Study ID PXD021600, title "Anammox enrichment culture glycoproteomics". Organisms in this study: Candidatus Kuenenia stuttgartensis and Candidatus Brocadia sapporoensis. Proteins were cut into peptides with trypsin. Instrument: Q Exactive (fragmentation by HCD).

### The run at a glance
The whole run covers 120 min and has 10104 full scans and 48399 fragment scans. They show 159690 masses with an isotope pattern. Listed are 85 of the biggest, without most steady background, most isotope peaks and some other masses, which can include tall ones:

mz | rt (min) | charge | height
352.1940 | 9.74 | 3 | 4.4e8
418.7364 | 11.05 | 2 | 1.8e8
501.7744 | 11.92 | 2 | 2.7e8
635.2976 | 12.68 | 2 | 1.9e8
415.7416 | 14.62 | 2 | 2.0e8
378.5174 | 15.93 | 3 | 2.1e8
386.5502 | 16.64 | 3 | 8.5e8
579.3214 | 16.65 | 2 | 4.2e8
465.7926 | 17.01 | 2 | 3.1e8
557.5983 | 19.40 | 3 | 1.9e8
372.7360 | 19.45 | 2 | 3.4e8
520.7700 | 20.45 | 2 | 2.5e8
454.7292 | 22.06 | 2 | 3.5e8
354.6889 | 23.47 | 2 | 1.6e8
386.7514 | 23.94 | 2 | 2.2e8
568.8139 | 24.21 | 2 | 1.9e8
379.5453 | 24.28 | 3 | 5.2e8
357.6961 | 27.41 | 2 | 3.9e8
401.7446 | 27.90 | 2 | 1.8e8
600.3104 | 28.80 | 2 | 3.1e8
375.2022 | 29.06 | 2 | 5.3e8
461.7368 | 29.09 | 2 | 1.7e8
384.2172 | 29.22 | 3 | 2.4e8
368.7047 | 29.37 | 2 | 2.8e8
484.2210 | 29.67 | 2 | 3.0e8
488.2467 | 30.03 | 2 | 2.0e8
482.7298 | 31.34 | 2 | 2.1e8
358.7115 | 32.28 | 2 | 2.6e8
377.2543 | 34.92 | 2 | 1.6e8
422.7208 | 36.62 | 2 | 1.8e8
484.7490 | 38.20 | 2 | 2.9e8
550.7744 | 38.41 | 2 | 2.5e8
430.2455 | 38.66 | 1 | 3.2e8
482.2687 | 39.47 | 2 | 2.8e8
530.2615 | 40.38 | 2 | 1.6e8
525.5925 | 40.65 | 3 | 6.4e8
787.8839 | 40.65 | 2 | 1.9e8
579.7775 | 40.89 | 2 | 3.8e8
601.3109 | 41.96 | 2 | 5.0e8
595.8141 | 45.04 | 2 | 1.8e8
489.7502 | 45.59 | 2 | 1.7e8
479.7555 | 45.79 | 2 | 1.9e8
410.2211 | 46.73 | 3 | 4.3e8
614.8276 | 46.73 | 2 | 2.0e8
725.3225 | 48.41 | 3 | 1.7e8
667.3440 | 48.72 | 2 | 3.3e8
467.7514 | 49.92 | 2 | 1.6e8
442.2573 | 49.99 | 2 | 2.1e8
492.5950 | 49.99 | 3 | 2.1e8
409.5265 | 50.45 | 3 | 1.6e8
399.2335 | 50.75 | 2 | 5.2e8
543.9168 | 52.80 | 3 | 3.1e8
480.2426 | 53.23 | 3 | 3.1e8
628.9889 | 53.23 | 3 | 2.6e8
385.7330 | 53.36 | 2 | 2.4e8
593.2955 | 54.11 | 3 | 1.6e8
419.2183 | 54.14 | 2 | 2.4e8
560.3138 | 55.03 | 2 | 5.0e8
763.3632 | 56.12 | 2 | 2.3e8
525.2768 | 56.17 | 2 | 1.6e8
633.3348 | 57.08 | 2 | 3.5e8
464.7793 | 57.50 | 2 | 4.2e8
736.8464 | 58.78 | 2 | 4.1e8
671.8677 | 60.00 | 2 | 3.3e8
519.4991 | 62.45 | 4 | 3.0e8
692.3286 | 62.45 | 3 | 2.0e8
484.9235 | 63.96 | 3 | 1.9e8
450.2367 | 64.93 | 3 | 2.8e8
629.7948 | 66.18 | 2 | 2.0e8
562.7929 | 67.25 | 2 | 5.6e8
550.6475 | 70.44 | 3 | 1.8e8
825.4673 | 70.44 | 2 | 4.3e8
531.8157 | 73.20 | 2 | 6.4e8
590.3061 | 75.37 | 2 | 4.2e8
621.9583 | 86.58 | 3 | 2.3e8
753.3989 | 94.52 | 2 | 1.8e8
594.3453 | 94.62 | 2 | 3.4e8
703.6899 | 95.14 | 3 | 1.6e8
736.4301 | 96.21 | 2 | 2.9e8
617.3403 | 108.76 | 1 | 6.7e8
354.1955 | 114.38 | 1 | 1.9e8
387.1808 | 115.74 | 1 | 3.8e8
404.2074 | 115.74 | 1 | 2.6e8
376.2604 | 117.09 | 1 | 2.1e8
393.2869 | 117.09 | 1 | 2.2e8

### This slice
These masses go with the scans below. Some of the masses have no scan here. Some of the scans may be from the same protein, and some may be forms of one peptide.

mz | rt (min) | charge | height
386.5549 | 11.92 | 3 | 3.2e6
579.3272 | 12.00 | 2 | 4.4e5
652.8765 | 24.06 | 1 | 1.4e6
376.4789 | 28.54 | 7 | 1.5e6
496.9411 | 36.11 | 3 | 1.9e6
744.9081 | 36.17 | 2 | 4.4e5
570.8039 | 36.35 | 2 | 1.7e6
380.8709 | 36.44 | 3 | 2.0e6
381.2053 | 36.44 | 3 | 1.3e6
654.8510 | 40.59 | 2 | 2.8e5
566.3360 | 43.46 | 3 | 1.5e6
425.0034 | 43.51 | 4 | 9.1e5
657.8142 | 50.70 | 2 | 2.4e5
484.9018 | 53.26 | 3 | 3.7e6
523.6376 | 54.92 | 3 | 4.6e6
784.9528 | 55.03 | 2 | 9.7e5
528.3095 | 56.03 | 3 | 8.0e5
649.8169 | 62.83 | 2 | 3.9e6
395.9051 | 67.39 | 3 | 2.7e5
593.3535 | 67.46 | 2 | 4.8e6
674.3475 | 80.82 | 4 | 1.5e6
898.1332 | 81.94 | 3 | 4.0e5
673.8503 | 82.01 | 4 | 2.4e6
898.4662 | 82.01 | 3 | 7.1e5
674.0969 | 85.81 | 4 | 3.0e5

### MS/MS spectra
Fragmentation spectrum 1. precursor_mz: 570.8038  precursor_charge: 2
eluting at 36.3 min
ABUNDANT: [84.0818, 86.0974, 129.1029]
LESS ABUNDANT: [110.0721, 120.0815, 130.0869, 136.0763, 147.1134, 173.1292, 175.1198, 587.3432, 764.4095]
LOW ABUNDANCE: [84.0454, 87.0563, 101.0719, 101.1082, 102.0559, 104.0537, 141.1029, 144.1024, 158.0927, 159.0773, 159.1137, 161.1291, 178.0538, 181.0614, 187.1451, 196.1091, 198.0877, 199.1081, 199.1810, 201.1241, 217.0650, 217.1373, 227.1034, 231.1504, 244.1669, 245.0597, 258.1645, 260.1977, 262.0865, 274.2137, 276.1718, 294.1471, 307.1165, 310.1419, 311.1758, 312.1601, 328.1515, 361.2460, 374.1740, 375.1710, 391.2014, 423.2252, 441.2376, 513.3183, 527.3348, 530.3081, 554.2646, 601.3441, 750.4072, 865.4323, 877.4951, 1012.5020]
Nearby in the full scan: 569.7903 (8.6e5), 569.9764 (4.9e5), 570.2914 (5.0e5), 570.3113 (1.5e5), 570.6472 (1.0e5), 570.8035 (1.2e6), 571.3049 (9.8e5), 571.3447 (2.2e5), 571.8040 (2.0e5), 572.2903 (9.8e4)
Sequence: KFDYPETIK [0.99]
Source protein: Type-1 blue copper-containing cupredoxin (KsCSTR_49510, Q1PVE2, Kuenenia stuttgartiensis)
Fragment ions:
84.0454: imm E-H2O
84.0818: imm K-NH3
86.0974: imm L/I
101.1082: a(1)
102.0559: imm E
120.0815: imm F
129.1029: y(1)-H2O
130.0869: y(1)-NH3
136.0763: imm Y
147.1134: y(1)
258.1645: b(2)-H2O
260.1977: y(2)
276.1718: b(2)
310.1419: internal PET-H2O
328.1515: internal PET
361.2460: y(3)
374.1740: b(3)-NH3
391.2014: b(3)
441.2376: internal PETI
554.2646: b(4)
587.3432: y(5)
750.4072: y(6)
865.4323: y(7)
1012.5020: y(8)
Apparently also in the isolation window: M(ox)NIYAGNLAR/2 at m/z 569.79, with y(1) 175.1198, b(2) 262.0865, b(3) 375.1710, y(5) 530.3081, y(6) 601.3441, y(7) 764.4095, y(8) 877.4951

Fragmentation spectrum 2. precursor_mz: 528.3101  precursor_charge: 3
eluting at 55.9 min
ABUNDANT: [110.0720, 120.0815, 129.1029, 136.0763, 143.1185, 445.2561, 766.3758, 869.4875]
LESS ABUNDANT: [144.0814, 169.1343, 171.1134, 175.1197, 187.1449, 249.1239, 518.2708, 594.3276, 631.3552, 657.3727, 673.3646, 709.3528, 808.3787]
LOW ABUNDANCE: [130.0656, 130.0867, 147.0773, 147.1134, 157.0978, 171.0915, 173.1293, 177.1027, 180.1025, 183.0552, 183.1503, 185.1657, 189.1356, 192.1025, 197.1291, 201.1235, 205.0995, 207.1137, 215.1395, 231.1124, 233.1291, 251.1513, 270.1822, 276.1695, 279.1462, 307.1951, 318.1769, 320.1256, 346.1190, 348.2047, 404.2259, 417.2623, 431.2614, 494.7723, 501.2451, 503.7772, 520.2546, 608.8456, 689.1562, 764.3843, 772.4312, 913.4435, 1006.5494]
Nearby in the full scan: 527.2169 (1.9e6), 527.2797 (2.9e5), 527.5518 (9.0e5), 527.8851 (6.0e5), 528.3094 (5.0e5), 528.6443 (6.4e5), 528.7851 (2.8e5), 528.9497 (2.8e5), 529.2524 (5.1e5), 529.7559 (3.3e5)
Sequence: GIVPPIHPVIDQQR(me) [0.65]; GIVPPIHPVID(me)QQR [0.10]; anything else [0.25]
Source protein: Type-1 blue copper-containing cupredoxin (KsCSTR_49510, Q1PVE2, Kuenenia stuttgartiensis), if the peptide is right
Fragment ions under the best match:
110.0720: imm H
143.1185: a(2)
171.1134: b(2)
189.1356: y(1)
270.1822: b(3)
348.2047: internal PIH
445.2561: y(3)
494.7723: y(8)-H2O^2
503.7772: y(8)^2
608.8456: y(10)^2
657.3727: y(11)^2
673.3646: y(5)
772.4312: y(6)
869.4875: y(7)
1006.5494: y(8)

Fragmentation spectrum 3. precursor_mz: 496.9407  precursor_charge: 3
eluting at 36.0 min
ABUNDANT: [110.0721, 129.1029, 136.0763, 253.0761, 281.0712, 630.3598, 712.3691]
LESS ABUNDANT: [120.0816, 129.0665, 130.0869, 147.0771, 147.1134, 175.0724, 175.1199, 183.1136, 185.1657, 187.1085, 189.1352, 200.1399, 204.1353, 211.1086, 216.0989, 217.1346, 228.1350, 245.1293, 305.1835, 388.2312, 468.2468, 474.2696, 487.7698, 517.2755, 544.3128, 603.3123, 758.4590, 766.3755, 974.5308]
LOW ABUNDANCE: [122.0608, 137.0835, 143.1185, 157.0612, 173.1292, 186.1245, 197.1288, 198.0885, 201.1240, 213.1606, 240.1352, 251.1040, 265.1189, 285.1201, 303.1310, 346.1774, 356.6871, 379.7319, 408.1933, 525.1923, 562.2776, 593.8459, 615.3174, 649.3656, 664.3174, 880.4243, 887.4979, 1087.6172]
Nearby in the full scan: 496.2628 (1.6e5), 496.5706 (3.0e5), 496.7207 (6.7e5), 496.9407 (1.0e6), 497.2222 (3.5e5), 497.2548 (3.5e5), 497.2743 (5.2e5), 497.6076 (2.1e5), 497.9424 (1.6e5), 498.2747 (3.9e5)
Sequence: SSQVISEKLEVNR [0.99]
Source protein: Type-1 blue copper-containing cupredoxin (KsCSTR_49510, Q1PVE2, Kuenenia stuttgartiensis)
Fragment ions:
147.0771: a(2)
157.0612: b(2)-H2O
175.0724: b(2)
175.1199: y(1)
285.1201: b(3)-H2O
303.1310: b(3)
379.7319: y(6)^2
388.2312: y(3)
487.7698: y(8)^2
517.2755: y(4)
544.3128: y(9)^2
593.8459: y(10)^2
630.3598: y(5)
649.3656: y(11)-NH3^2
758.4590: y(6)
887.4979: y(7)
974.5308: y(8)
1087.6172: y(9)

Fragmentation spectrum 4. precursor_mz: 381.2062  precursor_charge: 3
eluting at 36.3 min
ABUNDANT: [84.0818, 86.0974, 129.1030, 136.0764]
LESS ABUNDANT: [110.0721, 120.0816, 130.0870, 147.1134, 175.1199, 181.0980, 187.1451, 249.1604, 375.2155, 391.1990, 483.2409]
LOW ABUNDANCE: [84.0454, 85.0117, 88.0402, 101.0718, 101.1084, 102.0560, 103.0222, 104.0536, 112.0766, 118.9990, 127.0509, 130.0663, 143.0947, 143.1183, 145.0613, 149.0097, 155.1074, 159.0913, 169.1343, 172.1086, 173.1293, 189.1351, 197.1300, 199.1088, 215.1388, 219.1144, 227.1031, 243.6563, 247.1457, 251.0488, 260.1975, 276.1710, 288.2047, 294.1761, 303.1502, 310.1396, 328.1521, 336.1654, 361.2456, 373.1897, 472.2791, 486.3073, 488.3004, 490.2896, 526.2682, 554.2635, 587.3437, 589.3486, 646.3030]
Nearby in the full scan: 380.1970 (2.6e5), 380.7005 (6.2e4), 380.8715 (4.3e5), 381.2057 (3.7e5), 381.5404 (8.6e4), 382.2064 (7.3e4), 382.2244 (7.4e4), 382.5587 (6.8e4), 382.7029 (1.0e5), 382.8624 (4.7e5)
Sequence: KFDYPETIK picked at isotope +1 [0.99]
Source protein: Type-1 blue copper-containing cupredoxin (KsCSTR_49510, Q1PVE2, Kuenenia stuttgartiensis)
Fragment ions:
84.0454: imm E-H2O
84.0818: imm K-NH3
86.0974: imm L/I
88.0402: imm D
101.1084: a(1)
102.0560: imm E
120.0816: imm F
129.1030: y(1)-H2O
130.0870: y(1)-NH3
136.0764: imm Y
147.1134: y(1)
187.1451: internal TI-CO
197.1300: internal TI-H2O
199.1088: internal PE-CO
215.1388: internal TI
227.1031: internal PE
260.1975: y(2)
276.1710: b(2)
294.1761: y(5)^2
310.1396: internal PET-H2O
328.1521: internal PET
361.2456: y(3)
373.1897: b(3)-H2O
391.1990: b(3)
472.2791: y(4)-H2O
490.2896: y(4)
526.2682: a(4)
554.2635: b(4)
587.3437: y(5)

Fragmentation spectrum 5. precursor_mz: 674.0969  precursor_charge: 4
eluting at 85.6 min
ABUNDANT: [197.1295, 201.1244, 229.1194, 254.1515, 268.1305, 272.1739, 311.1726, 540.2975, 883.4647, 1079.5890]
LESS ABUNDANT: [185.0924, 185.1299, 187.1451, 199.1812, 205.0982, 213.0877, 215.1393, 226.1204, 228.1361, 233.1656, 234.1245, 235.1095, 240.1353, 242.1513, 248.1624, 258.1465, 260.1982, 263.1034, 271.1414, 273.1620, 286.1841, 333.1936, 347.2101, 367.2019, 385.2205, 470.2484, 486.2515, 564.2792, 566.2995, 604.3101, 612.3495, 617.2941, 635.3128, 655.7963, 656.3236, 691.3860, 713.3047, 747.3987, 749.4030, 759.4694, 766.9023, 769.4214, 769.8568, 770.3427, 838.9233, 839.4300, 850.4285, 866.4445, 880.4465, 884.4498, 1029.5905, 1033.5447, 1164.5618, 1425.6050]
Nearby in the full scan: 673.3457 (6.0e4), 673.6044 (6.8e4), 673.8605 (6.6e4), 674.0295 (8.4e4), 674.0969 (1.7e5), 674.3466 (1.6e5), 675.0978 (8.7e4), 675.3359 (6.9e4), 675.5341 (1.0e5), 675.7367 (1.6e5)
Sequence: VTAILAGTTVDLLN(deam)GDEEMHNIHTK [0.90]
Source protein: Type-1 blue copper-containing cupredoxin (KsCSTR_49510, Q1PVE2, Kuenenia stuttgartiensis)
Fragment ions:
201.1244: b(2)
242.1513: internal LAG
248.1624: y(2)
254.1515: b(3)-H2O
367.2019: y(3)-H2O
385.2205: y(3)
612.3495: y(5)
655.7963: y(11)^2
656.3236: y(17)^3
713.3047: y(12)^2
749.4030: y(6)
769.8568: y(13)^2
880.4465: y(7)
1425.6050: y(12)

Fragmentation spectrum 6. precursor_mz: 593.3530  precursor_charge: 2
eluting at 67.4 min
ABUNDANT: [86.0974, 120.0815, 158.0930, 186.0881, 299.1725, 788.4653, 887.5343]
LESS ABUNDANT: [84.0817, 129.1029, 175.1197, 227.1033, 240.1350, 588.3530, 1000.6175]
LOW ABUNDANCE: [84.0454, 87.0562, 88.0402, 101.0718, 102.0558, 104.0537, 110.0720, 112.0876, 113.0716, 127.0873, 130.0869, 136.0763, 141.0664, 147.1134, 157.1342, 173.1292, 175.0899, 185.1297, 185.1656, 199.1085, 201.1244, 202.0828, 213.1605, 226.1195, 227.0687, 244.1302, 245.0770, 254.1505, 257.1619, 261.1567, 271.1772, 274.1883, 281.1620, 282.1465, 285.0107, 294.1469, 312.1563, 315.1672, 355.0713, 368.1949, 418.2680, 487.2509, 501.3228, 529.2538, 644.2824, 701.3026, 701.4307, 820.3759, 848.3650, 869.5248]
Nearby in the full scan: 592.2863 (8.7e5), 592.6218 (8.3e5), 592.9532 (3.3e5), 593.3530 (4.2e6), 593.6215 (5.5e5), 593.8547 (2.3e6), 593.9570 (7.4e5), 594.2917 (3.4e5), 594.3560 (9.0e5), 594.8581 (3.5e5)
Sequence: NAIVSISNIVR [0.99]
Source protein: Type-1 blue copper-containing cupredoxin (KsCSTR_49510, Q1PVE2, Kuenenia stuttgartiensis)
Fragment ions:
86.0974: imm L/I
87.0562: a(1)
112.0876: imm R-NH3
157.1342: internal AI-CO
158.0930: a(2)
173.1292: internal SI-CO
175.1197: y(1)
185.1297: internal AI
185.1656: internal IV-CO
186.0881: b(2)
201.1244: internal SI
202.0828: internal SN
213.1605: internal IV
257.1619: y(2)-NH3
271.1772: a(3)
274.1883: y(2)
281.1620: b(3)-H2O
282.1465: b(3)-NH3
299.1725: b(3)
315.1672: internal ISN
588.3530: y(5)
701.4307: y(6)
788.4653: y(7)
869.5248: y(8)-H2O
887.5343: y(8)
1000.6175: y(9)

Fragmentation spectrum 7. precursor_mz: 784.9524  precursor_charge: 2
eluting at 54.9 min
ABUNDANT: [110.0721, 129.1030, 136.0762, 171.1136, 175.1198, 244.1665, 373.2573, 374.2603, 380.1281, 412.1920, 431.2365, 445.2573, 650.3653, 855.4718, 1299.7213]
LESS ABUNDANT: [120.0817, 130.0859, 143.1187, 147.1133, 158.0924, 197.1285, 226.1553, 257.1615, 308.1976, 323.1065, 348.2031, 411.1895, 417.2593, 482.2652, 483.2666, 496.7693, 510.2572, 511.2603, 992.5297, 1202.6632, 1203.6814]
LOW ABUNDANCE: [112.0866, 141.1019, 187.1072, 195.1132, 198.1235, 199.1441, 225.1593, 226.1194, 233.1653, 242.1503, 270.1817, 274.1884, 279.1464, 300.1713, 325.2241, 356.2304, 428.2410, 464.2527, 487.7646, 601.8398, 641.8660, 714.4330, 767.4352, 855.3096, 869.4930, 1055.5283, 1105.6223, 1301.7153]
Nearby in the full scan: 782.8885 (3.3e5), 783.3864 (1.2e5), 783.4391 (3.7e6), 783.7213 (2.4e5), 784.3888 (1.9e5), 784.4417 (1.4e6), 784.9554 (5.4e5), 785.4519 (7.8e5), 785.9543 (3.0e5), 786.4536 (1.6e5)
Sequence: GIVPPIHPVIDQQR [0.99]
Source protein: Type-1 blue copper-containing cupredoxin (KsCSTR_49510, Q1PVE2, Kuenenia stuttgartiensis)
Fragment ions:
110.0721: imm H
112.0866: imm R-NH3
143.1187: a(2)
158.0924: y(1)-NH3
171.1136: b(2)
175.1198: y(1)
270.1817: b(3)
308.1976: internal PPI
348.2031: internal PIH
428.2410: y(7)^2
431.2365: y(3)
445.2573: internal PPIH
487.7646: y(8)-H2O^2
496.7693: y(8)^2
601.8398: y(10)^2
650.3653: y(11)^2
714.4330: b(7)
855.4718: y(7)
992.5297: y(8)
1105.6223: y(9)
1202.6632: y(10)
1299.7213: y(11)

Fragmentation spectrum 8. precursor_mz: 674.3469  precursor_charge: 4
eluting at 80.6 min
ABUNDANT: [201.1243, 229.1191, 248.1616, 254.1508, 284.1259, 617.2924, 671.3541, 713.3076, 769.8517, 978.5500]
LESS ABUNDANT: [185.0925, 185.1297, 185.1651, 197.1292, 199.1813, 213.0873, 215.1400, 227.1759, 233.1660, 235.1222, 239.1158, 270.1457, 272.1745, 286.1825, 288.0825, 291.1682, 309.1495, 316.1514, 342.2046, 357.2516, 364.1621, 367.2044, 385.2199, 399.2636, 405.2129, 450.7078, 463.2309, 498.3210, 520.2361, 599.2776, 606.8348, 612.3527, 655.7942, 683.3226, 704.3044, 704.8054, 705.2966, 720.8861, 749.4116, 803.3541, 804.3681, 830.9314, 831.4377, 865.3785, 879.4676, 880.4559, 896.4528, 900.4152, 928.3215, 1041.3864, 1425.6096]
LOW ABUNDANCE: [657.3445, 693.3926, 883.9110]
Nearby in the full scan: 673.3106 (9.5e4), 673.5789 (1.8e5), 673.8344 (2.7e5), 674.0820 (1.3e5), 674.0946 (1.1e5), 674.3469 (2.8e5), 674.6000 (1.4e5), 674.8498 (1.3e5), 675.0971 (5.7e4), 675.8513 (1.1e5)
Sequence: VTAILAGTTVDLLN(deam)GDEEMHNIHTK picked at isotope +1 [0.90]
Source protein: Type-1 blue copper-containing cupredoxin (KsCSTR_49510, Q1PVE2, Kuenenia stuttgartiensis)
Fragment ions:
201.1243: b(2)
248.1616: y(2)
254.1508: b(3)-H2O
288.0825: internal N(deam)GD
316.1514: internal TVD
342.2046: internal DLL
367.2044: y(3)-H2O
385.2199: y(3)
399.2636: internal TAIL
498.3210: b(5)
612.3527: y(5)
655.7942: y(11)^2
704.3044: y(12)-H2O^2
704.8054: y(12)-NH3^2
713.3076: y(12)^2
749.4116: y(6)
769.8517: y(13)^2
880.4559: y(7)
883.9110: y(15)^2
1425.6096: y(12)

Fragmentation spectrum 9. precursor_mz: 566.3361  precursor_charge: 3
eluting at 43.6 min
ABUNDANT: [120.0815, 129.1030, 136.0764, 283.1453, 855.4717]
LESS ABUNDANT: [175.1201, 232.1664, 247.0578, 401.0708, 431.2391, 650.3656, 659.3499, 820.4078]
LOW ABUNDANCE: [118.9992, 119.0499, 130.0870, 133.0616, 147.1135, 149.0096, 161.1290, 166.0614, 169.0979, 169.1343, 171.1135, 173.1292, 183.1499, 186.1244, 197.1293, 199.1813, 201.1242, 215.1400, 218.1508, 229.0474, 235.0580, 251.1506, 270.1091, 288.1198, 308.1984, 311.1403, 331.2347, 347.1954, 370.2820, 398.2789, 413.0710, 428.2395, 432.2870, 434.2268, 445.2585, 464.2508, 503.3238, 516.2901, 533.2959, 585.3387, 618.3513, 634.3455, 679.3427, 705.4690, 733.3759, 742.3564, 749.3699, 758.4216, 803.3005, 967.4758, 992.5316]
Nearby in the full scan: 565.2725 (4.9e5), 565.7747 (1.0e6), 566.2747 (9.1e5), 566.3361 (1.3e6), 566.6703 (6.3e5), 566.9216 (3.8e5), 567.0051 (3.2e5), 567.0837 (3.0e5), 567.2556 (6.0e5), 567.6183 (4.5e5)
Against scan 7, this peptide measures about 128.10 Da heavier. Recurring here: that scan's y(1), y(3), y(7), y(7)^2, y(8) and y(11)^2. Moved by the same mass: scan 7's b(3) to 398.2789 (b(4) here).
Sequence: KGIVPPIHPVIDQQR [0.99]
Source protein: Type-1 blue copper-containing cupredoxin (KsCSTR_49510, Q1PVE2, Kuenenia stuttgartiensis)
Fragment ions:
169.0979: b(2)-NH3
175.1201: y(1)
186.1244: b(2)
370.2820: a(4)
398.2789: b(4)
428.2395: y(7)^2
431.2391: y(3)
650.3656: y(11)^2
659.3499: y(5)
705.4690: b(7)
758.4216: y(6)
855.4717: y(7)
992.5316: y(8)
Apparently also in the isolation window: M(ox)QHEFNYDDATLAK/3 at m/z 566.92, with y(1) 147.1135, y(2) 218.1508, y(3) 331.2347, y(4) 432.2870, y(5) 503.3238, y(6) 618.3513, y(7) 733.3759

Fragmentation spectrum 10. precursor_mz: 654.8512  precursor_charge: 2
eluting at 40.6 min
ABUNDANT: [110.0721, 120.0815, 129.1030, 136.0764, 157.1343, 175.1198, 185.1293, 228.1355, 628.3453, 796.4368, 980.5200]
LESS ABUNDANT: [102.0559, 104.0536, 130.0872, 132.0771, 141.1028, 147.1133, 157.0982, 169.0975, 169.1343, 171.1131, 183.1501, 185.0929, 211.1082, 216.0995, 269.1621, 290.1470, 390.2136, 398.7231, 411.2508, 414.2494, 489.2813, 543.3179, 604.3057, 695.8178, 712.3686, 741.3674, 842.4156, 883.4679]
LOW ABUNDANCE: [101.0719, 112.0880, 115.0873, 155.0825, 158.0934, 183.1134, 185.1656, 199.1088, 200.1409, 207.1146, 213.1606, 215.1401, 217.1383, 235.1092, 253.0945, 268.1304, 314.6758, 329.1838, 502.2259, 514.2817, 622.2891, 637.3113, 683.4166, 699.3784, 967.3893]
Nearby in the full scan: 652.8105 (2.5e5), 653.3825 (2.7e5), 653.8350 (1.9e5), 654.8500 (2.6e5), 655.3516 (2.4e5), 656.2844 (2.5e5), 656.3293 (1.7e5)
Sequence: INTPSPAPLQDR [0.99]
Source protein: Cold-shock DEAD-box protein A (KsCSTR_31900, A0A6G7GTF2, Kuenenia stuttgartiensis)
Fragment ions:
101.0719: imm Q
112.0880: imm R-NH3
158.0934: y(1)-NH3
175.1198: y(1)
200.1409: a(2)
211.1082: b(2)-NH3
228.1355: b(2)
290.1470: y(2)
329.1838: b(3)
398.7231: y(7)^2
628.3453: y(5)
699.3784: y(6)
796.4368: y(7)
883.4679: y(8)
980.5200: y(9)

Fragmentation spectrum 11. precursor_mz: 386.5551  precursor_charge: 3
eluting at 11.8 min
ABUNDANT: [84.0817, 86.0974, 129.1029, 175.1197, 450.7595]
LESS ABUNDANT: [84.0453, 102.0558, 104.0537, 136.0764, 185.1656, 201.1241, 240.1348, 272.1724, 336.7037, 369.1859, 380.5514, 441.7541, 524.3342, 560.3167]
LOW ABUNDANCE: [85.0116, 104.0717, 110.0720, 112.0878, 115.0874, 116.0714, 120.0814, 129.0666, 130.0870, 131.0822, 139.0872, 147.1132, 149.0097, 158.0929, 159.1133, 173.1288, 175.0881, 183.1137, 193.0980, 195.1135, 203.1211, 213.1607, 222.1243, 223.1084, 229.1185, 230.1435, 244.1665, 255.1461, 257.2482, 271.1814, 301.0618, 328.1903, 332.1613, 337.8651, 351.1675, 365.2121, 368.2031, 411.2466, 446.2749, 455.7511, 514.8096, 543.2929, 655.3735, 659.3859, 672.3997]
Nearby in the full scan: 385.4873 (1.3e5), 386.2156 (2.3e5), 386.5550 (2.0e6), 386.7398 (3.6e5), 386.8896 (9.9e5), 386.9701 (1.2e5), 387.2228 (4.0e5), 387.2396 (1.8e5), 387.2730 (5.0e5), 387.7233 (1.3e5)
Sequence: EKEVMIRPR [0.99]
Source protein: Type-1 blue copper-containing cupredoxin (KsCSTR_49510, Q1PVE2, Kuenenia stuttgartiensis)
Fragment ions:
84.0453: imm E-H2O
84.0817: imm K-NH3
86.0974: imm L/I
102.0558: a(1)
104.0537: imm M
112.0878: imm R-NH3
158.0929: y(1)-NH3
175.1197: y(1)
201.1241: internal EV-CO
229.1185: internal EV
240.1348: b(2)-H2O
255.1461: y(2)-NH3
271.1814: y(4)^2
272.1724: y(2)
328.1903: y(5)-NH3^2
336.7037: y(5)^2
380.5514: parent-H2O^3
411.2466: y(3)-NH3
441.7541: y(7)-H2O^2
450.7595: y(7)^2
514.8096: y(8)^2
524.3342: y(4)-NH3
655.3735: y(5)-NH3
672.3997: y(5)

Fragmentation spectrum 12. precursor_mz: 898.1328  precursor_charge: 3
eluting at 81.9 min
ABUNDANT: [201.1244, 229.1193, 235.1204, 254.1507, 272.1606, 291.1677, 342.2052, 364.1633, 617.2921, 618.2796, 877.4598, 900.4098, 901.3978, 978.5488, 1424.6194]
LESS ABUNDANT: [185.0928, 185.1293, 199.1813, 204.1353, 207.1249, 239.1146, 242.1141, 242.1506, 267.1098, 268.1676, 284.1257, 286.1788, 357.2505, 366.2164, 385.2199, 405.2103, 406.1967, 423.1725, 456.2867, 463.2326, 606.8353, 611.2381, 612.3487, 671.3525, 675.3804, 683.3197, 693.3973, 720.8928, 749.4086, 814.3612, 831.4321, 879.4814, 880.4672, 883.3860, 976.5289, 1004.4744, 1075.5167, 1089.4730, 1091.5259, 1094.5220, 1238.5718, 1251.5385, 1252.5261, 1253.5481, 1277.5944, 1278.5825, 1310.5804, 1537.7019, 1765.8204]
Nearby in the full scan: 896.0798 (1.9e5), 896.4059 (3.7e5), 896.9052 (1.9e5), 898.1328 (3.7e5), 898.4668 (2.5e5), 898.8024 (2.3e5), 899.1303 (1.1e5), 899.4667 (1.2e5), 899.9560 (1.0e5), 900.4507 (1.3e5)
Against scan 5, this peptide measures about 0.98 Da lighter. Shared peaks include that scan's b(2), y(3), y(5) and y(6). Shifted by that mass: scan 5's y(12) to 1424.6194.
Sequence: VTAILAGTTVDLLNGDEEMHNIHTK [0.90]
Source protein: Type-1 blue copper-containing cupredoxin (KsCSTR_49510, Q1PVE2, Kuenenia stuttgartiensis)
Fragment ions:
201.1244: b(2)
242.1506: internal LAG
254.1507: b(3)-H2O
268.1676: internal TAI-H2O
272.1606: b(3)
286.1788: internal TAI
342.2052: internal DLL
385.2199: y(3)
612.3487: y(5)
618.2796: y(10)-H2O^2
749.4086: y(6)
1253.5481: y(10)
1310.5804: y(11)
1424.6194: y(12)
1537.7019: y(13)
1765.8204: y(15)

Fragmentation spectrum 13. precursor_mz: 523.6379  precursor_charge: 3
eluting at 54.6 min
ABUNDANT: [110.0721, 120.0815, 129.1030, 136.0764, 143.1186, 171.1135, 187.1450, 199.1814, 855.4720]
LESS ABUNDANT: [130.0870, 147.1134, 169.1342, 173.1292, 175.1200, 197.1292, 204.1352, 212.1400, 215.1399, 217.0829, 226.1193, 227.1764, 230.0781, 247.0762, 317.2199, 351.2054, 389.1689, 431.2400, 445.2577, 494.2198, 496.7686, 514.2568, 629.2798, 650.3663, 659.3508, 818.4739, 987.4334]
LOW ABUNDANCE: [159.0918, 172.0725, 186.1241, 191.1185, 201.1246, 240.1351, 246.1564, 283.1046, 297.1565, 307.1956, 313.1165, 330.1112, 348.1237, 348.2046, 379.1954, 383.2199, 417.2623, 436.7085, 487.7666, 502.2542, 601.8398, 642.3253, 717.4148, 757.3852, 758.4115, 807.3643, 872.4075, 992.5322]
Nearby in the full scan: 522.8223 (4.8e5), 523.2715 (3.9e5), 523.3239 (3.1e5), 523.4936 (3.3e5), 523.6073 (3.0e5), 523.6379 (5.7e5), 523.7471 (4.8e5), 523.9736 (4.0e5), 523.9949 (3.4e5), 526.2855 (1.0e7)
The same neutral mass as scan 7, at another charge and at about the same time. Shared peaks include scan 7's b(2), y(1), y(3), y(7), y(8), y(8)^2, y(10)^2 and y(11)^2.
Sequence: GIVPPIHPVIDQQR [0.99]
Source protein: Type-1 blue copper-containing cupredoxin (KsCSTR_49510, Q1PVE2, Kuenenia stuttgartiensis)
Fragment ions:
110.0721: imm H
143.1186: a(2)
171.1135: b(2)
175.1200: y(1)
348.2046: internal PIH
431.2400: y(3)
445.2577: internal PPIH
487.7666: y(8)-H2O^2
496.7686: y(8)^2
601.8398: y(10)^2
642.3253: y(5)-NH3
650.3663: y(11)^2
659.3508: y(5)
855.4720: y(7)
992.5322: y(8)

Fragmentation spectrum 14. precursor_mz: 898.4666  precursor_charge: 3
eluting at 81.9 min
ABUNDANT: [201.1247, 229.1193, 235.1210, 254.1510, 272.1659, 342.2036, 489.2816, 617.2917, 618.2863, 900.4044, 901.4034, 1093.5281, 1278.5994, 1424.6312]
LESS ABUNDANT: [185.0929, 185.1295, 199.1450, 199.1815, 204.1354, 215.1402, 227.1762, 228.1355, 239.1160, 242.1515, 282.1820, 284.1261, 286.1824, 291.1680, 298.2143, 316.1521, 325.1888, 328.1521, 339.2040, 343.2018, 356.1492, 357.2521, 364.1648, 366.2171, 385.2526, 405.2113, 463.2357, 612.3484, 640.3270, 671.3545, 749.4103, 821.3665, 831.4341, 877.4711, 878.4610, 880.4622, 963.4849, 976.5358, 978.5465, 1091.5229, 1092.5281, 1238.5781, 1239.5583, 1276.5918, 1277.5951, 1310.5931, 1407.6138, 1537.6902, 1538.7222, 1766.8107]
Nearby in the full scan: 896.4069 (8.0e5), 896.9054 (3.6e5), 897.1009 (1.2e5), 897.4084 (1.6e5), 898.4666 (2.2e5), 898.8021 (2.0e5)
Sequence: VTAILAGTTVDLLNGDEEMHNIHTK picked at isotope +1 [0.90]
Source protein: Type-1 blue copper-containing cupredoxin (KsCSTR_49510, Q1PVE2, Kuenenia stuttgartiensis)
Fragment ions:
201.1247: b(2)
242.1515: internal LAG
254.1510: b(3)-H2O
272.1659: b(3)
298.2143: internal AIL
316.1521: internal TVD
342.2036: internal DLL
343.2018: internal LAGT
357.2521: a(4)
385.2526: b(4)
612.3484: y(5)
618.2863: y(10)-H2O^2
749.4103: y(6)
880.4622: y(7)
1310.5931: y(11)
1407.6138: y(12)-NH3
1424.6312: y(12)
1537.6902: y(13)

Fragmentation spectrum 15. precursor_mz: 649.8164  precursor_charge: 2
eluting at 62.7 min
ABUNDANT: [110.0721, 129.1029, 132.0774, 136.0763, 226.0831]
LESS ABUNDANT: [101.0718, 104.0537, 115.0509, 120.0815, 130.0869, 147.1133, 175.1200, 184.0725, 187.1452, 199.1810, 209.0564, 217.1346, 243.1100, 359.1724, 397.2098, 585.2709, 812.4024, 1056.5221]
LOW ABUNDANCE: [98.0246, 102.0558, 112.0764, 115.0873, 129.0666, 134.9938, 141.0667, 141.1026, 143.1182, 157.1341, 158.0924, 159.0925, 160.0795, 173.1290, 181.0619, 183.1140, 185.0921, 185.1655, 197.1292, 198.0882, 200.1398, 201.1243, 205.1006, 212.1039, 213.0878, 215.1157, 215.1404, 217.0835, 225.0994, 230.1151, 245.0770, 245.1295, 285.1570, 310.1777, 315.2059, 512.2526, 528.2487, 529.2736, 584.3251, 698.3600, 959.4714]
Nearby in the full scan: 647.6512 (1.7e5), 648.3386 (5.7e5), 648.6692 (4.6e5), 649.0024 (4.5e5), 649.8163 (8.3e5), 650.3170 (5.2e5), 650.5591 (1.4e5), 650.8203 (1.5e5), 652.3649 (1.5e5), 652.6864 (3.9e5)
Sequence: NQPFNLGMSYK [0.99]
Source protein: Type-1 blue copper-containing cupredoxin (KsCSTR_49510, Q1PVE2, Kuenenia stuttgartiensis)
Fragment ions:
101.0718: imm Q
104.0537: imm M
120.0815: imm F
129.1029: y(1)-H2O
130.0869: y(1)-NH3
136.0763: imm Y
147.1133: y(1)
215.1157: a(2)
225.0994: b(2)-H2O
226.0831: b(2)-NH3
243.1100: b(2)
285.1570: internal NLG
310.1777: y(2)
359.1724: internal PFN
397.2098: y(3)
528.2487: y(4)
585.2709: y(5)
698.3600: y(6)
812.4024: y(7)
959.4714: y(8)
1056.5221: y(9)

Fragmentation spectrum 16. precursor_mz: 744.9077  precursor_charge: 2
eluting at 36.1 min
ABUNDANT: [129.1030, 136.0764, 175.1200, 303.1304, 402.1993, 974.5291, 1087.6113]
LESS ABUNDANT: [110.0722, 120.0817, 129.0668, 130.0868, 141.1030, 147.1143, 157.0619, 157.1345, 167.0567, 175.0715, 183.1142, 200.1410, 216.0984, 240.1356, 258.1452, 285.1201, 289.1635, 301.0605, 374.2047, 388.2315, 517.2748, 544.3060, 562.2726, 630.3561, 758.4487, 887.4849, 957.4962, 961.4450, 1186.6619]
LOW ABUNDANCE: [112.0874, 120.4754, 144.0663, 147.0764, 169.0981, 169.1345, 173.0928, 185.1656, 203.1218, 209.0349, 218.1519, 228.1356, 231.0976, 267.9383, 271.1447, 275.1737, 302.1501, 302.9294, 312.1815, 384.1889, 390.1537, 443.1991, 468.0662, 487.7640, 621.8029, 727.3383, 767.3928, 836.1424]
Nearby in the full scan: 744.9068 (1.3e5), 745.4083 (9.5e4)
Same neutral mass as scan 3, at another charge and at about the same time. The peaks in common include that scan's y(4), y(5), y(6), y(7), y(8), y(8)^2, y(9) and y(9)^2.
Sequence: SSQVISEKLEVNR [0.99]
Source protein: Type-1 blue copper-containing cupredoxin (KsCSTR_49510, Q1PVE2, Kuenenia stuttgartiensis)
Fragment ions:
112.0874: imm R-NH3
147.0764: a(2)
157.0619: b(2)-H2O
175.0715: b(2)
175.1200: y(1)
200.1410: internal QV-CO
216.0984: internal SQ
228.1356: internal QV
240.1356: internal EK-H2O
258.1452: internal EK
285.1201: b(3)-H2O
289.1635: y(2)
303.1304: b(3)
374.2047: a(4)
384.1889: b(4)-H2O
388.2315: y(3)
402.1993: b(4)
487.7640: y(8)^2
517.2748: y(4)
544.3060: y(9)^2
630.3561: y(5)
758.4487: y(6)
887.4849: y(7)
957.4962: y(8)-NH3
974.5291: y(8)
1087.6113: y(9)
1186.6619: y(10)

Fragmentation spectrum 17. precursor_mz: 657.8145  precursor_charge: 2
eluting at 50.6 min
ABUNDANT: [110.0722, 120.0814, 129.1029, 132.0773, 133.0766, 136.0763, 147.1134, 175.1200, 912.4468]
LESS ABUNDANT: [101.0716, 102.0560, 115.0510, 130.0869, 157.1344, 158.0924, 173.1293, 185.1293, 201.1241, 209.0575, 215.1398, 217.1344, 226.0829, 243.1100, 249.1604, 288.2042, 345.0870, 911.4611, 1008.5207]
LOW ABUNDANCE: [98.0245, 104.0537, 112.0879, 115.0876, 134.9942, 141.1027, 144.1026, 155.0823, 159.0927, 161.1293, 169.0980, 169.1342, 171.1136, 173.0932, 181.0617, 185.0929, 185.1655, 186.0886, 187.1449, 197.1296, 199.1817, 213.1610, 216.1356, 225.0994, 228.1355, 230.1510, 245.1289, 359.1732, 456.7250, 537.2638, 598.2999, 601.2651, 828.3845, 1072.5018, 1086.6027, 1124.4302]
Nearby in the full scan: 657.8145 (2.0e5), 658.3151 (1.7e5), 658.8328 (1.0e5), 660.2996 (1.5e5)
Against scan 15, the neutral mass is about 16.00 Da heavier. Recurring here: that scan's b(2) and y(1). Moved by the same mass: that scan's y(7) to 828.3845, y(9) to 1072.5018.
Sequence: NQPFNLGM(ox)SYK [0.90]
Source protein: Type-1 blue copper-containing cupredoxin (KsCSTR_49510, Q1PVE2, Kuenenia stuttgartiensis)
Fragment ions:
104.0537: imm M
120.0814: imm F
130.0869: y(1)-NH3
136.0763: imm Y
147.1134: y(1)
225.0994: b(2)-H2O
226.0829: b(2)-NH3
243.1100: b(2)
537.2638: y(5)-CH4SO
601.2651: b(5)
828.3845: y(7)
1072.5018: y(9)

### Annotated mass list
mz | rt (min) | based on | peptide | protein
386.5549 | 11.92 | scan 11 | EKEVMIRPR | Type-1 blue copper-containing cupredoxin (Q1PVE2)
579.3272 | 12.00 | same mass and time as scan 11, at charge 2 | EKEVMIRPR | Type-1 blue copper-containing cupredoxin (Q1PVE2)
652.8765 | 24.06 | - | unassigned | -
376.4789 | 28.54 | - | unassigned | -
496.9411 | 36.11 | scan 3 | SSQVISEKLEVNR | Type-1 blue copper-containing cupredoxin (Q1PVE2)
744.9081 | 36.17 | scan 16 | SSQVISEKLEVNR | Type-1 blue copper-containing cupredoxin (Q1PVE2)
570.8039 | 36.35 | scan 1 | KFDYPETIK | Type-1 blue copper-containing cupredoxin (Q1PVE2)
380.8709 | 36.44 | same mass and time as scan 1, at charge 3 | KFDYPETIK | Type-1 blue copper-containing cupredoxin (Q1PVE2)
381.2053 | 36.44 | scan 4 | KFDYPETIK picked at isotope +1 | Type-1 blue copper-containing cupredoxin (Q1PVE2)
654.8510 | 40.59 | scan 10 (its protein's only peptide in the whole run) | INTPSPAPLQDR | Cold-shock DEAD-box protein A (A0A6G7GTF2) (rests on one peptide)
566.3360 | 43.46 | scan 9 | KGIVPPIHPVIDQQR | Type-1 blue copper-containing cupredoxin (Q1PVE2)
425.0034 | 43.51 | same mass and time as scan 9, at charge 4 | KGIVPPIHPVIDQQR | Type-1 blue copper-containing cupredoxin (Q1PVE2)
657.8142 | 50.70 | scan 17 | NQPFNLGM(ox)SYK | Type-1 blue copper-containing cupredoxin (Q1PVE2)
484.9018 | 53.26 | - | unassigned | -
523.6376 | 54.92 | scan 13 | GIVPPIHPVIDQQR | Type-1 blue copper-containing cupredoxin (Q1PVE2)
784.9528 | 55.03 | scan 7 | GIVPPIHPVIDQQR | Type-1 blue copper-containing cupredoxin (Q1PVE2)
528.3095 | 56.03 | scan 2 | GIVPPIHPVIDQQR(me) (uncertain) | Type-1 blue copper-containing cupredoxin (Q1PVE2), if the peptide is right
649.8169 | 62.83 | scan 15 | NQPFNLGMSYK | Type-1 blue copper-containing cupredoxin (Q1PVE2)
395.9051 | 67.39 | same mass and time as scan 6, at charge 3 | NAIVSISNIVR | Type-1 blue copper-containing cupredoxin (Q1PVE2)
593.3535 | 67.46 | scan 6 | NAIVSISNIVR | Type-1 blue copper-containing cupredoxin (Q1PVE2)
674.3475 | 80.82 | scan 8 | VTAILAGTTVDLLN(deam)GDEEMHNIHTK picked at isotope +1 | Type-1 blue copper-containing cupredoxin (Q1PVE2)
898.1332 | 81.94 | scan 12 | VTAILAGTTVDLLNGDEEMHNIHTK | Type-1 blue copper-containing cupredoxin (Q1PVE2)
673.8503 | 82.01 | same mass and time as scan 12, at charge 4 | VTAILAGTTVDLLNGDEEMHNIHTK | Type-1 blue copper-containing cupredoxin (Q1PVE2)
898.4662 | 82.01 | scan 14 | VTAILAGTTVDLLNGDEEMHNIHTK picked at isotope +1 | Type-1 blue copper-containing cupredoxin (Q1PVE2)
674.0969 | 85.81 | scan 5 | VTAILAGTTVDLLN(deam)GDEEMHNIHTK | Type-1 blue copper-containing cupredoxin (Q1PVE2)

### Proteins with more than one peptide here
- Scans 1, 3, 4, 5, 6, 7, 8, 9, 11, 12, 13, 14, 15, 16 and 17: 8 peptides of Type-1 blue copper-containing cupredoxin (KsCSTR_49510, Q1PVE2, Kuenenia stuttgartiensis). These scans cover residues 69-81, 88-98, 101-115, 122-146, 150-160, 166-174 and 226-234 of its 246 residues. Scan 2 may belong here too.